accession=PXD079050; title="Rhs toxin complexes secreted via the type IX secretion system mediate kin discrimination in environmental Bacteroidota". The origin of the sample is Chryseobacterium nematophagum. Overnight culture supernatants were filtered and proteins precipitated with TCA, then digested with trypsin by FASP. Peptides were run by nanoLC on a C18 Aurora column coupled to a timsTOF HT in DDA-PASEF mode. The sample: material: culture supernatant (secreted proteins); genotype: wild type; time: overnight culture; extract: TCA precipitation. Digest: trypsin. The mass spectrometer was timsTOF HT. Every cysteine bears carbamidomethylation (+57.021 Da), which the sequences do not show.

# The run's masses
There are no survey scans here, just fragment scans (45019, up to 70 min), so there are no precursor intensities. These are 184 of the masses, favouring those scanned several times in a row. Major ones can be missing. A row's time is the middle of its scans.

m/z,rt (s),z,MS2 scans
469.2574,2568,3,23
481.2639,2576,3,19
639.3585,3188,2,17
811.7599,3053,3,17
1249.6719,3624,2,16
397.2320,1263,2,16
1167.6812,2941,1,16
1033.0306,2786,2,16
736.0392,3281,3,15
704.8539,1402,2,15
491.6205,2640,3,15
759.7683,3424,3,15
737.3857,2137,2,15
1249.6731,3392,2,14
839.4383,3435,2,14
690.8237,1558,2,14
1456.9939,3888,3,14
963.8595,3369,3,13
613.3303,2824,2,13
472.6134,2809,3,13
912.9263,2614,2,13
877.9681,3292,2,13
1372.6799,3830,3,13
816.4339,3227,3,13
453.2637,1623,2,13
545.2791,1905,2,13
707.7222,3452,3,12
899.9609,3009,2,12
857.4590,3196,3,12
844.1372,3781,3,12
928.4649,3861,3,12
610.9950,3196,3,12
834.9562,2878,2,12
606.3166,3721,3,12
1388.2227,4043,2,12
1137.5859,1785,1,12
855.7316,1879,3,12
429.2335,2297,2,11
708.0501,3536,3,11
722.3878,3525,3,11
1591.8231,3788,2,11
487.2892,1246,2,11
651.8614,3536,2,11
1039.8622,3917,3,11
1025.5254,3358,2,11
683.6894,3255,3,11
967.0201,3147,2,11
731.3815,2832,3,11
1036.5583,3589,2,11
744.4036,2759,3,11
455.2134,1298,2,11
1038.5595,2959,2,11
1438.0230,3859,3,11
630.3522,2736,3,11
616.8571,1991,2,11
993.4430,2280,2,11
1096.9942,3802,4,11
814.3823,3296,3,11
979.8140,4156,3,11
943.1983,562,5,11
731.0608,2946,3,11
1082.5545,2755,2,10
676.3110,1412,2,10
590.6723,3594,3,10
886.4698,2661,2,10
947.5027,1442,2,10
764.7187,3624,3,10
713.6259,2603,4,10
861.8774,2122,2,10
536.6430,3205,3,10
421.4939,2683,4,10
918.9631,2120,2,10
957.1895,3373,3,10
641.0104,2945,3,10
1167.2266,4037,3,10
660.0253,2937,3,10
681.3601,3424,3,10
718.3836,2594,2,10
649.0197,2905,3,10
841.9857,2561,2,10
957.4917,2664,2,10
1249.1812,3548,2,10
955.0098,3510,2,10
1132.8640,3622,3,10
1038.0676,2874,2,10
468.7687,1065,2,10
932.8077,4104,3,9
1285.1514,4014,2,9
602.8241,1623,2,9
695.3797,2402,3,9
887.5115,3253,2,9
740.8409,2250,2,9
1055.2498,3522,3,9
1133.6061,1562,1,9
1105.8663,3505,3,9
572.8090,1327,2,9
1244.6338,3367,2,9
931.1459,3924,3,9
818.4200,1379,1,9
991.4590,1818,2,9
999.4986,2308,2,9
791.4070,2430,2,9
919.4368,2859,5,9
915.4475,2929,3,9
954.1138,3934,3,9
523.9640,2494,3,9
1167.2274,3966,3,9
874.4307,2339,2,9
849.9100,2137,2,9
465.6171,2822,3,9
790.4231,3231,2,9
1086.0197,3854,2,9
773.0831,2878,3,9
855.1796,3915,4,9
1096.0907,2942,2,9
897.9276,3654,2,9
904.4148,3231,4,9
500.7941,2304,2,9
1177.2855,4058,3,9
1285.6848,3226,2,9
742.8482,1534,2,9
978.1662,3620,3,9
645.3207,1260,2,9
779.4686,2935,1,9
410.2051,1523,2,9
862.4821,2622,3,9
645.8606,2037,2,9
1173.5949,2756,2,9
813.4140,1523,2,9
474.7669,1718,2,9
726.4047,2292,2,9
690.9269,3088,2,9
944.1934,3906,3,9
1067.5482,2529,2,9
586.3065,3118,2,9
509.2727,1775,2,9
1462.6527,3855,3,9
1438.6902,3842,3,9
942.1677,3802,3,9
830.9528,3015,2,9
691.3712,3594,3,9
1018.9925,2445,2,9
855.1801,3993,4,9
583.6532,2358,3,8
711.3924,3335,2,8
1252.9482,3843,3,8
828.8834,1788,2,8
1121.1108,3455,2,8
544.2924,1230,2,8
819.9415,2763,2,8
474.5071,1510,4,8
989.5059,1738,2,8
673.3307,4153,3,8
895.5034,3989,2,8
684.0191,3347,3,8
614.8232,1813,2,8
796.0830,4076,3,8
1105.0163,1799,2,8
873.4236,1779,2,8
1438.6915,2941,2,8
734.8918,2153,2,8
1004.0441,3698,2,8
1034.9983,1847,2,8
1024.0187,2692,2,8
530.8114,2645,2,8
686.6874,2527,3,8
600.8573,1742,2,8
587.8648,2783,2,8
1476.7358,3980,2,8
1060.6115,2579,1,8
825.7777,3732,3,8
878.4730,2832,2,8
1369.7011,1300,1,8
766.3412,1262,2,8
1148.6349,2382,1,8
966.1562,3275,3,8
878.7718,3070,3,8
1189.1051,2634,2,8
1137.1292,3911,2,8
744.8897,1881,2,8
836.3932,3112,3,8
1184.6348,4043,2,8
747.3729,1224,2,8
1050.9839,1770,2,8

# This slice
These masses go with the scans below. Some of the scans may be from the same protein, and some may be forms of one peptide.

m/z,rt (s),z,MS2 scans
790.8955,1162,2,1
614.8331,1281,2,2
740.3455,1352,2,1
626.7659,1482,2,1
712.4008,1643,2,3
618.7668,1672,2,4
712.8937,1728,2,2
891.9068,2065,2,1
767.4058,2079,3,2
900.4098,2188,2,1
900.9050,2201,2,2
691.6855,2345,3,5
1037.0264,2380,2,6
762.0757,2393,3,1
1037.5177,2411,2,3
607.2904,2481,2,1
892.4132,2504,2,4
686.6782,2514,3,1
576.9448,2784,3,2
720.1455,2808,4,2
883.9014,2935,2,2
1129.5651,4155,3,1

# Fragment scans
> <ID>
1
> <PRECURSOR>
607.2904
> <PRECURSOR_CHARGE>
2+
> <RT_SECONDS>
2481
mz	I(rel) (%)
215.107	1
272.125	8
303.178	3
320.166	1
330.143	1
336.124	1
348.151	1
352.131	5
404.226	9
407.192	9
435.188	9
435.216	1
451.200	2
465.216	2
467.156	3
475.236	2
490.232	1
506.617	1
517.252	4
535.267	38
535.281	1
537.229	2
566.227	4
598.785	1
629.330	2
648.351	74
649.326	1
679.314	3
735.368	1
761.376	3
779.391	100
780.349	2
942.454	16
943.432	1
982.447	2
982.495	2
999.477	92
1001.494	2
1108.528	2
Explained peaks:
303.178,y3
404.226,y4
535.267,y5
648.351,y6
779.391,y7
942.454,y8
999.477,y9
272.125,b3
435.188,b4
566.227,b5
679.314,b6
517.252,y5-H2O
761.376,y7-H2O
982.447,y9-NH3
407.192,a4
352.131,int. GYM
451.200,int. VGYM
465.216,int. GYML
Peptide: DVGYMLMTGAR
Est. probability: 99%
Other contenders: nothing close

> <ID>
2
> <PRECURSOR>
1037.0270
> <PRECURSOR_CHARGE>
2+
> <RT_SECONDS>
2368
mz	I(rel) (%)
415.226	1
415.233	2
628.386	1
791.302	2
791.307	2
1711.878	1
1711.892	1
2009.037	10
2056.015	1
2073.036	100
Explained peaks:
415.233,y4
1711.892,y15
791.302,b6
2073.036,p
Peptide: M(+15.99)VDWQDGEEKVIIVGPNK
Est. probability: 60%
Other contenders: nothing close

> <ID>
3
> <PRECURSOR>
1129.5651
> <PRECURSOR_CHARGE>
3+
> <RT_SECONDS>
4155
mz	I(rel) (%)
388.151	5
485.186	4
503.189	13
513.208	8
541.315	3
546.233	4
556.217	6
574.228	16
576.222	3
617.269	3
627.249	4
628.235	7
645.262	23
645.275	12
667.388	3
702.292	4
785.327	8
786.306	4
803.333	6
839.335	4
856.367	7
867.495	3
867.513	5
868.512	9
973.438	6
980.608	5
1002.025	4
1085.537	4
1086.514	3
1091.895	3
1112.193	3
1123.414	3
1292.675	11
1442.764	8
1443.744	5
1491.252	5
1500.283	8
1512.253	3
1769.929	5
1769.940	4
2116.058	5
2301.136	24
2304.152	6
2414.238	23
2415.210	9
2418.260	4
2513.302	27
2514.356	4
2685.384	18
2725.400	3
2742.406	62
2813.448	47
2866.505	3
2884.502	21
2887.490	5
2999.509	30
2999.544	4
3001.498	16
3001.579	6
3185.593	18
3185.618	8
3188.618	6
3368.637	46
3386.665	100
Explained peaks:
541.315,y5
867.513,y9
1769.929,y16
2301.136,y20
2414.238,y21
2513.302,y22
1292.675,y23++
2685.384,y24
2742.406,y25
2813.448,y26
2884.502,y27
1442.764,y27++
2999.509,y28
3185.593,y29
503.189,b4
574.228,b5
645.262,b6
702.292,b7
803.333,b8
973.438,b10
1086.514,b11
2725.400,y25-NH3
2866.505,y27-H2O
1491.252,y28-H2O++
485.186,b4-H2O
556.217,b5-H2O
627.249,b6-H2O
628.235,b6-NH3
785.327,b8-H2O
786.306,b8-NH3
856.367,b9-H2O
546.233,a5
617.269,a6
3386.665,p
Peptide: NSWDAAGTAVIWDMVHYDVQFIGGVILHSGK
Est. probability: 90%
Other contenders: nothing close

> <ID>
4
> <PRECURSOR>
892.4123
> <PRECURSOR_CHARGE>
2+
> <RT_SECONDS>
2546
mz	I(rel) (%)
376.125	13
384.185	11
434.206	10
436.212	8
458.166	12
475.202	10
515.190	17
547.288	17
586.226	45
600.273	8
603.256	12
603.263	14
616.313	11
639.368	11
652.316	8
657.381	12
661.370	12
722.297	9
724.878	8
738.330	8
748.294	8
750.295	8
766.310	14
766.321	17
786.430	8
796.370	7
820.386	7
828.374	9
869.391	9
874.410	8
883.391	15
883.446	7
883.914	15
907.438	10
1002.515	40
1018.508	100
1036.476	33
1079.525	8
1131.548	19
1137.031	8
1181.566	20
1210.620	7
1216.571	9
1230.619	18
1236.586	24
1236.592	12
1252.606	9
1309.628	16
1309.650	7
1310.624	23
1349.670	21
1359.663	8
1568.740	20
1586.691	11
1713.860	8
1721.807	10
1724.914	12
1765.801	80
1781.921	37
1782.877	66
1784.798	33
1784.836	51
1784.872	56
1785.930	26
Explained peaks:
661.370,y5
1018.508,y8
1181.566,y9
1252.606,y10
1309.628,y11
1568.740,y13
828.374,y14++
376.125,b3
475.202,b4
603.256,b6
766.321,b7
458.166,b4-NH3
515.190,b5-NH3
586.226,b6-NH3
1310.624,y11 M+1
Peptide: QSCVGAYPMECLQIK
Est. probability: 99%
Other contenders: nothing close

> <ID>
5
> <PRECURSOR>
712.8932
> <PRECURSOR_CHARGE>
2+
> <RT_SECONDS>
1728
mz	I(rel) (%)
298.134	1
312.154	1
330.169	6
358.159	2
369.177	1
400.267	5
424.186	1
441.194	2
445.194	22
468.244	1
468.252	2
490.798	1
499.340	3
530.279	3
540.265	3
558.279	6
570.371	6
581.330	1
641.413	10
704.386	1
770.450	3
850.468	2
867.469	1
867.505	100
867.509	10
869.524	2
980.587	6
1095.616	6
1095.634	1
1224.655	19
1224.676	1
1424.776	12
Explained peaks:
400.267,y3
499.340,y4
570.371,y5
641.413,y6
770.450,y7
867.505,y8
980.587,y9
490.798,y9++
1095.616,y10
1224.655,y11
330.169,b3
445.194,b4
558.279,b5
850.468,y8-NH3
312.154,b3-H2O
540.265,b5-H2O
530.279,a5
704.386,p-NH3++
1424.776,p
358.159,int. Q(+0.98)DI
369.177,int. PEAA
468.244,int. PEAAV
Peptide: TVQ(+0.98)DIPEAAVKPR
Est. probability: 99%
Other contenders: nothing close

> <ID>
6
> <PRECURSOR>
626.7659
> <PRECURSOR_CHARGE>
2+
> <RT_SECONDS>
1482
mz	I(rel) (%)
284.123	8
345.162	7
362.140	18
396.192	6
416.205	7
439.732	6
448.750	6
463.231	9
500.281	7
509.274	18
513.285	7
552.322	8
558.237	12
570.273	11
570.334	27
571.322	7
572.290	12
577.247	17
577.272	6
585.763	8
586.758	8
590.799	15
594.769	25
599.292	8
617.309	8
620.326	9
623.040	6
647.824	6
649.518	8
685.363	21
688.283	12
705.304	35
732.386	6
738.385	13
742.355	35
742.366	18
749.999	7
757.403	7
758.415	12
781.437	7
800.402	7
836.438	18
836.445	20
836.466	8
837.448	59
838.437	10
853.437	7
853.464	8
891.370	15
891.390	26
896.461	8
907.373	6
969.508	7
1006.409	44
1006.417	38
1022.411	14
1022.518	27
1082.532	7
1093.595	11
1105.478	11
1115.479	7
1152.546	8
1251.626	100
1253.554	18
Explained peaks:
577.247,y5
705.304,y6
891.390,y7
1006.409,y8
1105.478,y9
362.140,b3
688.283,y6-NH3
Peptide: M(+15.99)VDWQDGEEK
Est. probability: 99%
Other contenders: nothing close

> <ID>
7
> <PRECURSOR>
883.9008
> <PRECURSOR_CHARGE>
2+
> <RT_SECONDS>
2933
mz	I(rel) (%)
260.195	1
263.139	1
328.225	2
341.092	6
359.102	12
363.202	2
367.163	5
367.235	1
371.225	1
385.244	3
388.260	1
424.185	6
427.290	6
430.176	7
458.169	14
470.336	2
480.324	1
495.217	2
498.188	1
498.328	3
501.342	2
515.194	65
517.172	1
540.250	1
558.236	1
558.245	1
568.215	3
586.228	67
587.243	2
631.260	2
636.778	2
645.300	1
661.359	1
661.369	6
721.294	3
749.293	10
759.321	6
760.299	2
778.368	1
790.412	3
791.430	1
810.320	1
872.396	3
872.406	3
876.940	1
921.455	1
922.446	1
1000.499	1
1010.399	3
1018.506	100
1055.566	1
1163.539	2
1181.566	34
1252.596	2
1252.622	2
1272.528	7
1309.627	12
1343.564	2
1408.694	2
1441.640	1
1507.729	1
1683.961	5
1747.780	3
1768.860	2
Compared with scan 4, the neutral mass is about 17.02 Da lighter. Recurring here: scan 4's y5, y8, y9, y10 and y11. Moved by the same mass: scan 4's b3 to 359.102, b4 to 458.169, b6 to 586.228, b7 to 749.293.
Explained peaks:
260.195,y2
388.260,y3
501.342,y4
661.369,y5
790.412,y6
921.455,y7
1018.506,y8
1181.566,y9
1252.596,y10
1309.627,y11
1408.694,y12
359.102,b3
458.169,b4
515.194,b5
586.228,b6
749.293,b7
371.225,y3-NH3
1000.499,y8-H2O
341.092,b3-H2O
568.215,b6-H2O
430.176,a4
558.236,a6
721.294,a7
631.260,int. PMECL
759.321,int. PMECLQ
Peptide: (-17.03)-QSCVGAYPMECLQIK
Est. probability: 99%
Other contenders: nothing close

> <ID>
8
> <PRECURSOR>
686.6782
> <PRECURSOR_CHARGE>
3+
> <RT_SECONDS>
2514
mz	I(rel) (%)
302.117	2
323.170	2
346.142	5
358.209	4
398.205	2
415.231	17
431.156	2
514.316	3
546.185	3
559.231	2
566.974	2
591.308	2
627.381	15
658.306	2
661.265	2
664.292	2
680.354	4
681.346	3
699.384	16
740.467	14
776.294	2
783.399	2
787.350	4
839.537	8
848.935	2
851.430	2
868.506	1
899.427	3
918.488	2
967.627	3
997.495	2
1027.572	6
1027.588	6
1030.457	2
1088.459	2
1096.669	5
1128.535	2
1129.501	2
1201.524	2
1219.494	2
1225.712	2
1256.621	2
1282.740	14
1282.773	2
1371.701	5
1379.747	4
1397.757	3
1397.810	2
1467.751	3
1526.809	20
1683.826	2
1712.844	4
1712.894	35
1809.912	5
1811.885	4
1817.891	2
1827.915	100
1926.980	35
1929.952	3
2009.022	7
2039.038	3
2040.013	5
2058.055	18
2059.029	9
Explained peaks:
358.209,y3
415.231,y4
627.381,y6
740.467,y7
839.537,y8
967.627,y9
1096.669,y10
1225.712,y11
1282.740,y12
1397.757,y13
699.384,y13++
1526.809,y14
1712.894,y15
1827.915,y16
1926.980,y17
346.142,b3
661.265,b5
776.294,b6
1219.494,b10
899.427,b16++
398.205,y4-NH3
1379.747,y13-H2O
1809.912,y16-H2O
431.156,int. DWQ(+0.98)
546.185,int. DWQ(+0.98)D
Peptide: MVDWQ(+0.98)DGEEKVIIVGPNK
Est. probability: 98%
Other contenders: nothing close

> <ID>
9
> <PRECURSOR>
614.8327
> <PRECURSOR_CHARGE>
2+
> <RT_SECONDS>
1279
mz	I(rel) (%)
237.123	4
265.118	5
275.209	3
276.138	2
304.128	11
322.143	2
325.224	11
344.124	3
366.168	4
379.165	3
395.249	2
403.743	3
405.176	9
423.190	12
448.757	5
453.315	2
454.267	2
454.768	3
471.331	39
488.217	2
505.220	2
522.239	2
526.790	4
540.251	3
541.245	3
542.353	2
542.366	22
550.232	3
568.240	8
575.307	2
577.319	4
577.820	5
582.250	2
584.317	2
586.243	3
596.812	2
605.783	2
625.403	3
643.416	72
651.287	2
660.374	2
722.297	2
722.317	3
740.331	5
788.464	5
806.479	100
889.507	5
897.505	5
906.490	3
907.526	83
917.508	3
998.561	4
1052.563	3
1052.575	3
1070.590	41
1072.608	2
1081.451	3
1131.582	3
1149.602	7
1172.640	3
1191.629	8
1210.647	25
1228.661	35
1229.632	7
Explained peaks:
275.209,y2
471.331,y4
542.366,y5
643.416,y6
806.479,y7
403.743,y7++
907.526,y8
454.267,y8++
1070.590,y9
322.143,b3
423.190,b4
625.403,y6-H2O
788.464,y7-H2O
1052.575,y9-H2O
526.790,y9-H2O++
577.319,y10-H2O++
304.128,b3-H2O
405.176,b4-H2O
568.240,b5-H2O
740.331,b7-H2O
1228.661,p
237.123,int. TY-CO
265.118,int. TY
325.224,int. PVK
366.168,int. TYT
577.820,y10-H2O++ M+1
Peptide: GTYTYTAPVKK
Est. probability: 99%
Other contenders: nothing close

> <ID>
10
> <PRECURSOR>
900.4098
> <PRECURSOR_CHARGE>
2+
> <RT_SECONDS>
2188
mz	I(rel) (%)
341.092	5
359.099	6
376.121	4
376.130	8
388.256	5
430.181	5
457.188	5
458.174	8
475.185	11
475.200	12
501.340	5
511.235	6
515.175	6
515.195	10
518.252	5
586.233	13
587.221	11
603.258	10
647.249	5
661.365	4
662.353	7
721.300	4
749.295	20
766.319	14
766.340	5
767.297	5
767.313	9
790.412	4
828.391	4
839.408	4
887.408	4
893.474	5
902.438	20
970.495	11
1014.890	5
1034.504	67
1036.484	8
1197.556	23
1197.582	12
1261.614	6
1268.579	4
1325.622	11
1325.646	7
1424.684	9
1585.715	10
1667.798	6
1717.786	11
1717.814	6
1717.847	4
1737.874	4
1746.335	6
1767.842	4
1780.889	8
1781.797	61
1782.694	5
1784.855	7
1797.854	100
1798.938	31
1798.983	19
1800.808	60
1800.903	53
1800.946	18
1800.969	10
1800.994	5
Compared with scan 4, the neutral mass is about 16.00 Da heavier. The peaks in common include that scan's b3, b4, b6, b7 and y5. Shifted by that mass: scan 4's y8 to 1034.504, y9 to 1197.556, y11 to 1325.622.
Explained peaks:
388.256,y3
501.340,y4
661.365,y5
790.412,y6
1034.504,y8
1197.556,y9
1325.622,y11
1424.684,y12
376.130,b3
475.200,b4
603.258,b6
766.319,b7
359.099,b3-NH3
457.188,b4-H2O
458.174,b4-NH3
515.195,b5-NH3
586.233,b6-NH3
749.295,b7-NH3
647.249,int. PM(+15.99)ECL
Peptide: QSCVGAYPM(+15.99)ECLQIK
Est. probability: 99%
Other contenders: nothing close

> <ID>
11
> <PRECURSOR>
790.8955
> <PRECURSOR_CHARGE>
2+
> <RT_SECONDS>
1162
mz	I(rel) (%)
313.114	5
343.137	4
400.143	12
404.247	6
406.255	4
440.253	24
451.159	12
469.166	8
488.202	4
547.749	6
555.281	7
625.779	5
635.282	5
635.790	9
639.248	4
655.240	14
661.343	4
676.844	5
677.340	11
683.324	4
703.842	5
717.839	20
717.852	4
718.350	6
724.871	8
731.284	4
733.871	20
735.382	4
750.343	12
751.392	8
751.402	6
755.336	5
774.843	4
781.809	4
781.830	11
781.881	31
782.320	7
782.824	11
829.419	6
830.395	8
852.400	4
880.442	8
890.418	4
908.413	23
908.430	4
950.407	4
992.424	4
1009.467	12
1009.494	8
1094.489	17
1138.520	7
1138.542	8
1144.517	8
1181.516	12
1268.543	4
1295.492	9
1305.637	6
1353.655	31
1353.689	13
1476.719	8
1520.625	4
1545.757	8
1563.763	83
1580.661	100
Explained peaks:
404.247,y3
751.402,y6
880.442,y7
1009.494,y8
1138.520,y9
1353.655,y11
677.340,y11++
733.871,y12++
830.395,b7
1305.637,b11
717.839,b12++
724.871,y12-H2O++
555.281,b5-NH3
683.324,b6-H2O
781.881,p-H2O++
Peptide: NLSKEEEFEAKEK
Est. probability: 99%
Other contenders: nothing close

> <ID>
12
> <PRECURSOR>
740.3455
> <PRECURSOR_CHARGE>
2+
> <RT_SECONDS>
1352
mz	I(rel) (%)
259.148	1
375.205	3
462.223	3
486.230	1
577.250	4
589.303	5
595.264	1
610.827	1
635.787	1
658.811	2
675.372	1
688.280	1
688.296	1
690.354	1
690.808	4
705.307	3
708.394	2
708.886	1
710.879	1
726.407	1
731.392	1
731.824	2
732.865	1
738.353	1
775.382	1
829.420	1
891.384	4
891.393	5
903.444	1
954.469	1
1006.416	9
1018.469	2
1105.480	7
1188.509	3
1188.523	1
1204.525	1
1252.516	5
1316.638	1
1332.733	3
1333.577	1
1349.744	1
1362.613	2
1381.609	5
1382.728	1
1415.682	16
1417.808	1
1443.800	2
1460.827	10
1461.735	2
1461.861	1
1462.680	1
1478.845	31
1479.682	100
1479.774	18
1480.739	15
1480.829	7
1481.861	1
Relative to scan 6, this peptide measures about 227.16 Da heavier. Recurring here: that scan's y5, y6, y7, y8 and y9. Shifted by that mass: scan 6's b3 to 589.303 (b5 here).
Explained peaks:
462.223,y4
577.250,y5
705.307,y6
891.384,y7
1006.416,y8
1105.480,y9
1252.516,y10
690.808,y11++
375.205,b3
589.303,b5
775.382,b6
903.444,b7
1018.469,b8
1204.525,b10
1333.577,b11
688.280,y6-NH3
1188.523,y10-CH4SO
1362.613,y11-H2O
658.811,y11-CH4SO++
954.469,b8-CH4SO
731.824,p-NH3++
1479.682,p
Peptide: VKM(+15.99)VDWQDGEEK
Est. probability: 99%
Other contenders: nothing close

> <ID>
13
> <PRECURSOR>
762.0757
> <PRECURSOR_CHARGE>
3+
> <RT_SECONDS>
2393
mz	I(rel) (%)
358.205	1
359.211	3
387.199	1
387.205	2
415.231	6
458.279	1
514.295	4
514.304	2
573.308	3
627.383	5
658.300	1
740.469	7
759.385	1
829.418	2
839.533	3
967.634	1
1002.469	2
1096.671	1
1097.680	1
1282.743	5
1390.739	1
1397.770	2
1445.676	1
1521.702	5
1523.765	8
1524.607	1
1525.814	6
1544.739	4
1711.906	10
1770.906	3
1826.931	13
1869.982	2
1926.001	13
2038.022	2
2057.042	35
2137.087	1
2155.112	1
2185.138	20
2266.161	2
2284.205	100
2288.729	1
Against scan 8, the neutral mass is about 226.19 Da heavier. Recurring here: scan 8's y4, y6, y7, y8, y9, y10, y12 and y13. Moved by the same mass: scan 8's b6 to 1002.469 (b8 here), b10 to 1445.676 (b12 here).
Explained peaks:
358.205,y3
415.231,y4
514.295,y5
627.383,y6
740.469,y7
839.533,y8
967.634,y9
1096.671,y10
1282.743,y12
1397.770,y13
1525.814,y14
1711.906,y15
1826.931,y16
1926.001,y17
2057.042,y18
2185.138,y19
359.211,b3
458.279,b4
573.308,b5
759.385,b6
1002.469,b8
1445.676,b12
1544.739,b13
829.418,b14++
1770.906,b15
1869.982,b16
2284.205,p
1097.680,y10 M+1
Peptide: VKMVDWQDGEEKVIIVGPNK
Est. probability: 99%
Other contenders: nothing close

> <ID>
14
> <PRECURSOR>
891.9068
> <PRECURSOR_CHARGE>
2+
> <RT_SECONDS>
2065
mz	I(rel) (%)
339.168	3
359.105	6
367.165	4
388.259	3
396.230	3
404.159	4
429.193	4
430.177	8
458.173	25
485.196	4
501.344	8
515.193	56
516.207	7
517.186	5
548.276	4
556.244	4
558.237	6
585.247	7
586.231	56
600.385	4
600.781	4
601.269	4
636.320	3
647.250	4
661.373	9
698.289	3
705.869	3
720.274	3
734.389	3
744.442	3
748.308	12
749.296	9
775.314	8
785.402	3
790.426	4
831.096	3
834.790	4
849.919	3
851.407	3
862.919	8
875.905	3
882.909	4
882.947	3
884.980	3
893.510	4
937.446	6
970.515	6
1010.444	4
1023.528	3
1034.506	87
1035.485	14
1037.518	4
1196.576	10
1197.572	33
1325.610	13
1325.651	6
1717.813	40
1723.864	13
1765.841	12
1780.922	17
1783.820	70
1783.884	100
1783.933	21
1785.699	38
Relative to scan 7, the neutral mass is about 16.01 Da heavier. Shared peaks include that scan's b4, b5, b6, b7, y3, y4, y5 and y6. Moved by the same mass: scan 7's y7 to 937.446, y8 to 1034.506, y9 to 1197.572, y11 to 1325.610.
Explained peaks:
388.259,y3
501.344,y4
661.373,y5
790.426,y6
937.446,y7
1034.506,y8
1197.572,y9
1325.610,y11
359.105,b3
458.173,b4
515.193,b5
586.231,b6
749.296,b7
430.177,a4
558.237,a6
882.909,p-H2O++
404.159,int. SCVG
775.314,int. PM(+15.99)ECLQ
Peptide: (-17.03)-QSCVGAYPM(+15.99)ECLQIK
Est. probability: 99%
Other contenders: nothing close

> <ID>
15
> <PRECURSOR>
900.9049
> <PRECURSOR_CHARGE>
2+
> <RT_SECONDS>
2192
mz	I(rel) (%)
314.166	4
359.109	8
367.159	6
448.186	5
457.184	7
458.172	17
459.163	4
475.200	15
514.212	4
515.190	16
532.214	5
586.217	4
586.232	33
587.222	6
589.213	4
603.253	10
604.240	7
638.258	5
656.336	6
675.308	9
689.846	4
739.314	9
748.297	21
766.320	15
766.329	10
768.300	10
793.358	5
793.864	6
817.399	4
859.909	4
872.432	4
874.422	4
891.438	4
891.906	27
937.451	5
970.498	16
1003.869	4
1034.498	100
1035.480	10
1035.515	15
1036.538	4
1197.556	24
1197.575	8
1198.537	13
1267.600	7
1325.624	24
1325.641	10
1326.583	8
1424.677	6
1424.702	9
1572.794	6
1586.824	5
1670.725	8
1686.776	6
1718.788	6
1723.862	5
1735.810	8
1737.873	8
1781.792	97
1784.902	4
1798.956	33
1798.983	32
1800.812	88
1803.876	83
Explained peaks:
937.451,y7
1034.498,y8
1197.556,y9
1325.624,y11
1424.702,y12
475.200,b4
532.214,b5
603.253,b6
766.320,b7
970.498,y8-CH4SO
359.109,b3-NH3
457.184,b4-H2O
458.172,b4-NH3
514.212,b5-H2O
515.190,b5-NH3
586.232,b6-NH3
748.297,b7-H2O
891.906,p-NH3++
Peptide: QSCVGAYPM(+15.99)ECLQIK picked at isotope +1
Est. probability: 80%
Other contenders: nothing close

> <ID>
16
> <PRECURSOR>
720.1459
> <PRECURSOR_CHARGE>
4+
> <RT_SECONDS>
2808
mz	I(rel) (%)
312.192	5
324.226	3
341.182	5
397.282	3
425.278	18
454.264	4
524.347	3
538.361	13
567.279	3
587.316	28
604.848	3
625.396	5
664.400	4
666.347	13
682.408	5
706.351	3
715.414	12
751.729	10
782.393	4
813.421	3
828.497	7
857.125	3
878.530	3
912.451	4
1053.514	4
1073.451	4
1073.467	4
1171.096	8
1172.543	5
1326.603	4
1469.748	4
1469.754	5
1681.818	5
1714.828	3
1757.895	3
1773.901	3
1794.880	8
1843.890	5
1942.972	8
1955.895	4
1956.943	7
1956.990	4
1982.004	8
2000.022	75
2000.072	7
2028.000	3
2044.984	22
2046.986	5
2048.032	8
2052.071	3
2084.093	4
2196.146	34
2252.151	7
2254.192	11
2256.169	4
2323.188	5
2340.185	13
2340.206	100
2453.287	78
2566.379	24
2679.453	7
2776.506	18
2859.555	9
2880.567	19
Explained peaks:
587.316,y5
715.414,y6
828.497,y7
2000.022,y17
2196.146,y19
751.729,y20+++
2340.185,y21
2453.287,y22
2566.379,y23
2679.453,y24
2776.506,y25
312.192,b3
425.278,b4
538.361,b5
625.396,b6
682.408,b7
878.530,b9
1757.895,y15-NH3
1982.004,y17-H2O
2323.188,y21-NH3
664.400,b7-H2O
397.282,a4
324.226,int. PLI
341.182,int. SGPV
524.347,int. PLIIS
Peptide: TPLIISGPVPQGDRQEFDVLKPSIDR
Est. probability: 90%
Other contenders: nothing close

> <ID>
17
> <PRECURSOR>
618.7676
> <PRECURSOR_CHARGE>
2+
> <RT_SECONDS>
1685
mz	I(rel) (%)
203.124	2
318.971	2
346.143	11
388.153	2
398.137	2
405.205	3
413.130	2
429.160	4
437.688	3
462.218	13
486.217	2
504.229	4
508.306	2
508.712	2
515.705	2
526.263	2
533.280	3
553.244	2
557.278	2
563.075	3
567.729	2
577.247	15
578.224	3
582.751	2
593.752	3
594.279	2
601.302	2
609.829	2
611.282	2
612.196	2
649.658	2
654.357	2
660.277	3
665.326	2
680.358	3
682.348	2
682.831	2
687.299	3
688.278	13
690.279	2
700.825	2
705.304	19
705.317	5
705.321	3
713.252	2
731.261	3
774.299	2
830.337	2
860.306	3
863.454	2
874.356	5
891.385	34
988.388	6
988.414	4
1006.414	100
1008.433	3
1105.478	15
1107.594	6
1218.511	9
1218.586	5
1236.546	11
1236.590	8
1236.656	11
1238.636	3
Against scan 6, the neutral mass is about 16.00 Da lighter. Shared peaks include that scan's y5, y6, y7, y8 and y9. Shifted by that mass: that scan's b3 to 346.143.
Explained peaks:
462.218,y4
577.247,y5
705.304,y6
891.385,y7
1006.414,y8
1105.478,y9
553.244,y9++
346.143,b3
660.277,b5
687.299,y6-H2O
688.278,y6-NH3
874.356,y7-NH3
437.688,y7-NH3++
203.124,a2
Peptide: MVDWQDGEEK
Est. probability: 99%
Other contenders: nothing close

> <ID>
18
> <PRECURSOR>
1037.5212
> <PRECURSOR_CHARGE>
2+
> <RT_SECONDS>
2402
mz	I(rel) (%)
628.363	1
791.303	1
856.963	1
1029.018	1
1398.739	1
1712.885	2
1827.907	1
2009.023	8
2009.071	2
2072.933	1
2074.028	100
Against scan 6, this peptide measures about 821.51 Da heavier. Moved by the same mass: that scan's y5 to 1398.739 (y13 here), y7 to 1712.885 (y15 here), y8 to 1827.907 (y16 here).
Explained peaks:
628.363,y6
1398.739,y13
1712.885,y15
1827.907,y16
791.303,b6
Peptide: M(+15.99)VDWQDGEEKVIIVGPN(+0.98)K
Est. probability: 80%
Other contenders: nothing close

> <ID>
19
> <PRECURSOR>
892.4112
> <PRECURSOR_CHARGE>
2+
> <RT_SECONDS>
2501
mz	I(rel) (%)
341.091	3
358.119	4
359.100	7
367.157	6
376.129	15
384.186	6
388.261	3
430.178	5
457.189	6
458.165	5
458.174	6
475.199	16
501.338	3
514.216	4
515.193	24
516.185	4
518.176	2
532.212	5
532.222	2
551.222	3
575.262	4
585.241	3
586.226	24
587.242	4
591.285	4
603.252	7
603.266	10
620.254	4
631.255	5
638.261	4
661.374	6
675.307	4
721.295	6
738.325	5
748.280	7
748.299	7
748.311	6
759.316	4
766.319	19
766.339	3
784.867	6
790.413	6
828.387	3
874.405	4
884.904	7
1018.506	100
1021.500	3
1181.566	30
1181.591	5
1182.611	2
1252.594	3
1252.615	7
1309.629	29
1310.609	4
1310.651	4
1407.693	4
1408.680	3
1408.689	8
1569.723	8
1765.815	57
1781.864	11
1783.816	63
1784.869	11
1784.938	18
Same precursor as scan 4. The peaks in common include that scan's b6, b7, y5, y8, y9, y10, y11 and y14++.
Explained peaks:
388.261,y3
501.338,y4
661.374,y5
790.413,y6
1018.506,y8
1181.566,y9
591.285,y9++
1252.615,y10
1309.629,y11
1408.689,y12
784.867,y13++
828.387,y14++
376.129,b3
475.199,b4
532.222,b5
603.252,b6
766.319,b7
358.119,b3-H2O
359.100,b3-NH3
457.189,b4-H2O
458.174,b4-NH3
514.216,b5-H2O
515.193,b5-NH3
585.241,b6-H2O
586.226,b6-NH3
748.311,b7-H2O
575.262,a6
738.325,a7
1783.816,p
518.176,int. PMEC
631.255,int. PMECL
759.316,int. PMECLQ
Peptide: QSCVGAYPMECLQIK
Est. probability: 99%
Other contenders: nothing close

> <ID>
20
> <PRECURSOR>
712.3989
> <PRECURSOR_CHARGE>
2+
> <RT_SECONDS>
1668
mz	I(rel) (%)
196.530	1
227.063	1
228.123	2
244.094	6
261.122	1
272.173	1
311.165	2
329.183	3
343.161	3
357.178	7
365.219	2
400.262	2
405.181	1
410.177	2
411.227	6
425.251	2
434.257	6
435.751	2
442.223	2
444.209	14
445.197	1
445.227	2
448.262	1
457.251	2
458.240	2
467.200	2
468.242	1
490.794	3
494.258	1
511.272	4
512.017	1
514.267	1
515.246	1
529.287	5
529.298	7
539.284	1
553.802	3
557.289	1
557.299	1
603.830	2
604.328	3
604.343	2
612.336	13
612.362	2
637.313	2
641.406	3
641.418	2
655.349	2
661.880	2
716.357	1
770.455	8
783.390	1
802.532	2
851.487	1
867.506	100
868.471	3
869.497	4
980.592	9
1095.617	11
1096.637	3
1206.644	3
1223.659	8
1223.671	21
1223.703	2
Against scan 5, this peptide measures about 0.99 Da lighter. Recurring here: scan 5's y3, y6, y7, y8, y9, y9++ and y10. Shifted by that mass: scan 5's b3 to 329.183, b4 to 444.209, b5 to 557.289, y11 to 1223.671.
Explained peaks:
272.173,y2
400.262,y3
641.406,y6
770.455,y7
867.506,y8
434.257,y8++
980.592,y9
490.794,y9++
1095.617,y10
1223.671,y11
612.336,y11++
661.880,y12++
329.183,b3
444.209,b4
557.289,b5
783.390,b7
425.251,y8-H2O++
1206.644,y11-NH3
603.830,y11-NH3++
539.284,b5-H2O
637.313,b6-NH3
529.298,a5
244.094,int. QD
343.161,int. VQD
357.178,int. QDI
411.227,int. IPEA
604.328,y11-NH3++ M+1
Peptide: TVQDIPEAAVKPR
Est. probability: 99%
Other contenders: nothing close

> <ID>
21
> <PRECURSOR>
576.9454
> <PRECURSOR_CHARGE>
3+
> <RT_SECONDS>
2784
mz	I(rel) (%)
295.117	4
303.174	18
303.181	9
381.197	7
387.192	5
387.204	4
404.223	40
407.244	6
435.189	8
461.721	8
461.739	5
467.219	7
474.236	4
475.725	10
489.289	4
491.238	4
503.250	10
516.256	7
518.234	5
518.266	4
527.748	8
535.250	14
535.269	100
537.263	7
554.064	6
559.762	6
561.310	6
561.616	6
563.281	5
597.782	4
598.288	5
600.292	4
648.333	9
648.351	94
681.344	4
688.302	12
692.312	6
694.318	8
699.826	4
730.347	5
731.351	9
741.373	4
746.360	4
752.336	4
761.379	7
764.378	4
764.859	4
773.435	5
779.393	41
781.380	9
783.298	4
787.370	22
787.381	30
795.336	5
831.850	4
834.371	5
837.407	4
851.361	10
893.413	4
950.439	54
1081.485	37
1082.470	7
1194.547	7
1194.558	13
Compared with scan 1, this peptide measures about 515.25 Da heavier. The peaks in common include scan 1's y3, y4, y5, y6 and y7. Shifted by that mass: scan 1's b3 to 787.370 (b8 here), b4 to 950.439 (b9 here), b5 to 1081.485 (b10 here), b6 to 1194.558 (b11 here).
Explained peaks:
303.181,y3
404.223,y4
535.269,y5
648.351,y6
779.393,y7
764.378,y13++
516.256,b5
730.347,b7
787.370,b8
950.439,b9
475.725,b9++
1081.485,b10
1194.558,b11
597.782,b11++
387.204,y4-NH3
518.234,y5-NH3
761.379,y7-H2O
381.197,y7-H2O++
491.238,y9-H2O++
598.288,y11-H2O++
435.189,int. DVGY
Peptide: GGSWKDVGYMLMTGAR
Est. probability: 99%
Other contenders: nothing close

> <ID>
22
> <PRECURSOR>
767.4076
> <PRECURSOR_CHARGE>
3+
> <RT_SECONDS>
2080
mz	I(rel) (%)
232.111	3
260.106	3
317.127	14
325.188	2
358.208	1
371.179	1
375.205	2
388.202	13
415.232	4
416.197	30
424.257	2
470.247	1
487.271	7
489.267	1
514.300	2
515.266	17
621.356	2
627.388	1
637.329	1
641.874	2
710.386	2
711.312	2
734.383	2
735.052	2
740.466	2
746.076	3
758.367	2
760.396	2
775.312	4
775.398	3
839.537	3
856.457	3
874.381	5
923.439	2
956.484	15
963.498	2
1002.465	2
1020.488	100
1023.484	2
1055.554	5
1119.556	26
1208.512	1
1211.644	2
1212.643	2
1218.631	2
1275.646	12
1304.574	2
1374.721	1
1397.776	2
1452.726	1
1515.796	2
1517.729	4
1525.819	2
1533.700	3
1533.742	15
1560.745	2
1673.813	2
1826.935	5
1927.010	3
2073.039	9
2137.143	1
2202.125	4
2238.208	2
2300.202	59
Relative to scan 13, the neutral mass is about 16.00 Da heavier. The peaks in common include scan 13's y4, y5, y6, y7, y8, y13, y14 and y16. Shifted by that mass: that scan's b3 to 375.205, b13 to 1560.745, y18 to 2073.039.
Explained peaks:
358.208,y3
415.232,y4
514.300,y5
627.388,y6
740.466,y7
839.537,y8
641.874,y12++
1397.776,y13
1525.819,y14
856.457,y15++
1826.935,y16
963.498,y17++
2073.039,y18
734.383,y19+++
375.205,b3
388.202,b6++
1560.745,b13
1673.813,b14
2137.143,y19-CH4SO
758.367,b6-NH3
746.076,p-CH4SO+++
2300.202,p
Peptide: VKM(+15.99)VDWQDGEEKVIIVGPNK
Est. probability: 90%
Other contenders: nothing close

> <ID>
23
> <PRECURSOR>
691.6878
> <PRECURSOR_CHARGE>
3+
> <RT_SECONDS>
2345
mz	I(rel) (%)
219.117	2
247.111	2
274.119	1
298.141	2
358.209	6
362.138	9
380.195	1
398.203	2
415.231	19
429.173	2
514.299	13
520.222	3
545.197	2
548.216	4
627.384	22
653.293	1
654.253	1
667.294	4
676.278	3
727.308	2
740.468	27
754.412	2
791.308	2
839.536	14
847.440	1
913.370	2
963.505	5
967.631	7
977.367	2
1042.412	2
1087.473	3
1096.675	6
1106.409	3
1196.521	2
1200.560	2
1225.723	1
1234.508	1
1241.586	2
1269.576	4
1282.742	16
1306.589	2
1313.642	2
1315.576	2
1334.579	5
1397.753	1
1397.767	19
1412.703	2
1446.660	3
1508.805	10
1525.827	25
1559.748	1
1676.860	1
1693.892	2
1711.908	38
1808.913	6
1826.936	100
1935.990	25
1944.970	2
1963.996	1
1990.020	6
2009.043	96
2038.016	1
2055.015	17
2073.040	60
Against scan 22, this peptide measures about 227.16 Da lighter. The peaks in common include that scan's y5, y6, y7, y8, y13, y14, y16 and y17++. Shifted by that mass: that scan's b14 to 1446.660 (b12 here).
Explained peaks:
358.209,y3
415.231,y4
514.299,y5
627.384,y6
740.468,y7
839.536,y8
967.631,y9
1096.675,y10
1225.723,y11
1282.742,y12
1397.767,y13
1525.827,y14
1711.908,y15
1826.936,y16
963.505,y17++
247.111,b2
362.138,b3
548.216,b4
676.278,b5
791.308,b6
977.367,b8
1106.409,b9
1234.508,b10
667.294,b11++
1446.660,b12
1559.748,b13
398.203,y4-NH3
1508.805,y14-NH3
754.412,y14-H2O++
1693.892,y15-H2O
1808.913,y16-H2O
298.141,b3-CH4SO
727.308,b6-CH4SO
913.370,b8-CH4SO
1042.412,b9-CH4SO
1269.576,b11-CH4SO
1315.576,b11-H2O
219.117,a2
520.222,a4
2073.040,p
545.197,int. DWQD
Peptide: M(+15.99)VDWQDGEEKVIIVGPNK
Est. probability: 99%
Other contenders: nothing close

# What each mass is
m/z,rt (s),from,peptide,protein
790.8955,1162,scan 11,NLSKEEEFEAKEK,secA
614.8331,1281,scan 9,GTYTYTAPVKK,gldK
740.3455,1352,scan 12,VKM(+15.99)VDWQDGEEK,DUF4377 domain-containing protein (A0A3M7L7L4)
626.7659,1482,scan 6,M(+15.99)VDWQDGEEK,DUF4377 domain-containing protein (A0A3M7L7L4)
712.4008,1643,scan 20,TVQDIPEAAVKPR,gldK
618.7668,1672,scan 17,MVDWQDGEEK,DUF4377 domain-containing protein (A0A3M7L7L4)
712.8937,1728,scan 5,TVQ(+0.98)DIPEAAVKPR,gldK
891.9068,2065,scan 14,(-17.03)-QSCVGAYPM(+15.99)ECLQIK,DUF4377 domain-containing protein (A0A3M7L7L4)
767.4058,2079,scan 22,VKM(+15.99)VDWQDGEEKVIIVGPNK,DUF4377 domain-containing protein (A0A3M7L7L4)
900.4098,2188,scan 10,QSCVGAYPM(+15.99)ECLQIK,DUF4377 domain-containing protein (A0A3M7L7L4)
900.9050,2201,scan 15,QSCVGAYPM(+15.99)ECLQIK picked at isotope +1 (uncertain),"DUF4377 domain-containing protein (A0A3M7L7L4), if the peptide is right"
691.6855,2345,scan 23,M(+15.99)VDWQDGEEKVIIVGPNK,DUF4377 domain-containing protein (A0A3M7L7L4)
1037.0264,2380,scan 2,M(+15.99)VDWQDGEEKVIIVGPNK (uncertain),"DUF4377 domain-containing protein (A0A3M7L7L4), if the peptide is right"
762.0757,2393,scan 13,VKMVDWQDGEEKVIIVGPNK,DUF4377 domain-containing protein (A0A3M7L7L4)
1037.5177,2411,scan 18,M(+15.99)VDWQDGEEKVIIVGPN(+0.98)K (uncertain),"DUF4377 domain-containing protein (A0A3M7L7L4), if the peptide is right"
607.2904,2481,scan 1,DVGYMLMTGAR,gldK
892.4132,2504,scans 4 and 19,QSCVGAYPMECLQIK,DUF4377 domain-containing protein (A0A3M7L7L4)
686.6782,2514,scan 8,MVDWQ(+0.98)DGEEKVIIVGPNK,DUF4377 domain-containing protein (A0A3M7L7L4)
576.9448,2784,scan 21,GGSWKDVGYMLMTGAR,gldK
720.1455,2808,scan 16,TPLIISGPVPQGDRQEFDVLKPSIDR,secA
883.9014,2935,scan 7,(-17.03)-QSCVGAYPMECLQIK,DUF4377 domain-containing protein (A0A3M7L7L4)
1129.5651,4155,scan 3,NSWDAAGTAVIWDMVHYDVQFIGGVILHSGK,secA

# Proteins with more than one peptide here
- Scans 1, 5, 9, 20 and 21: 4 peptides of Gliding motility lipoprotein GldK (gldK, A0A3M7L8S6). These scans cover residues 364-374, 424-439 and 455-467 of its 471 residues.
- Scans 3, 11 and 16: 3 peptides of Protein translocase subunit SecA (secA, A0A3M7TCD5). These scans cover residues 159-189, 313-338 and 465-477 of its 1024 residues.
- Scans 4, 6, 7, 8, 10, 12, 13, 14, 17, 19, 22 and 23: 5 peptides of DUF4377 domain-containing protein (D1632_14285, A0A3M7L7L4). These scans cover residues 45-79 of its 136 residues. Scans 2, 15 and 18 may belong here too.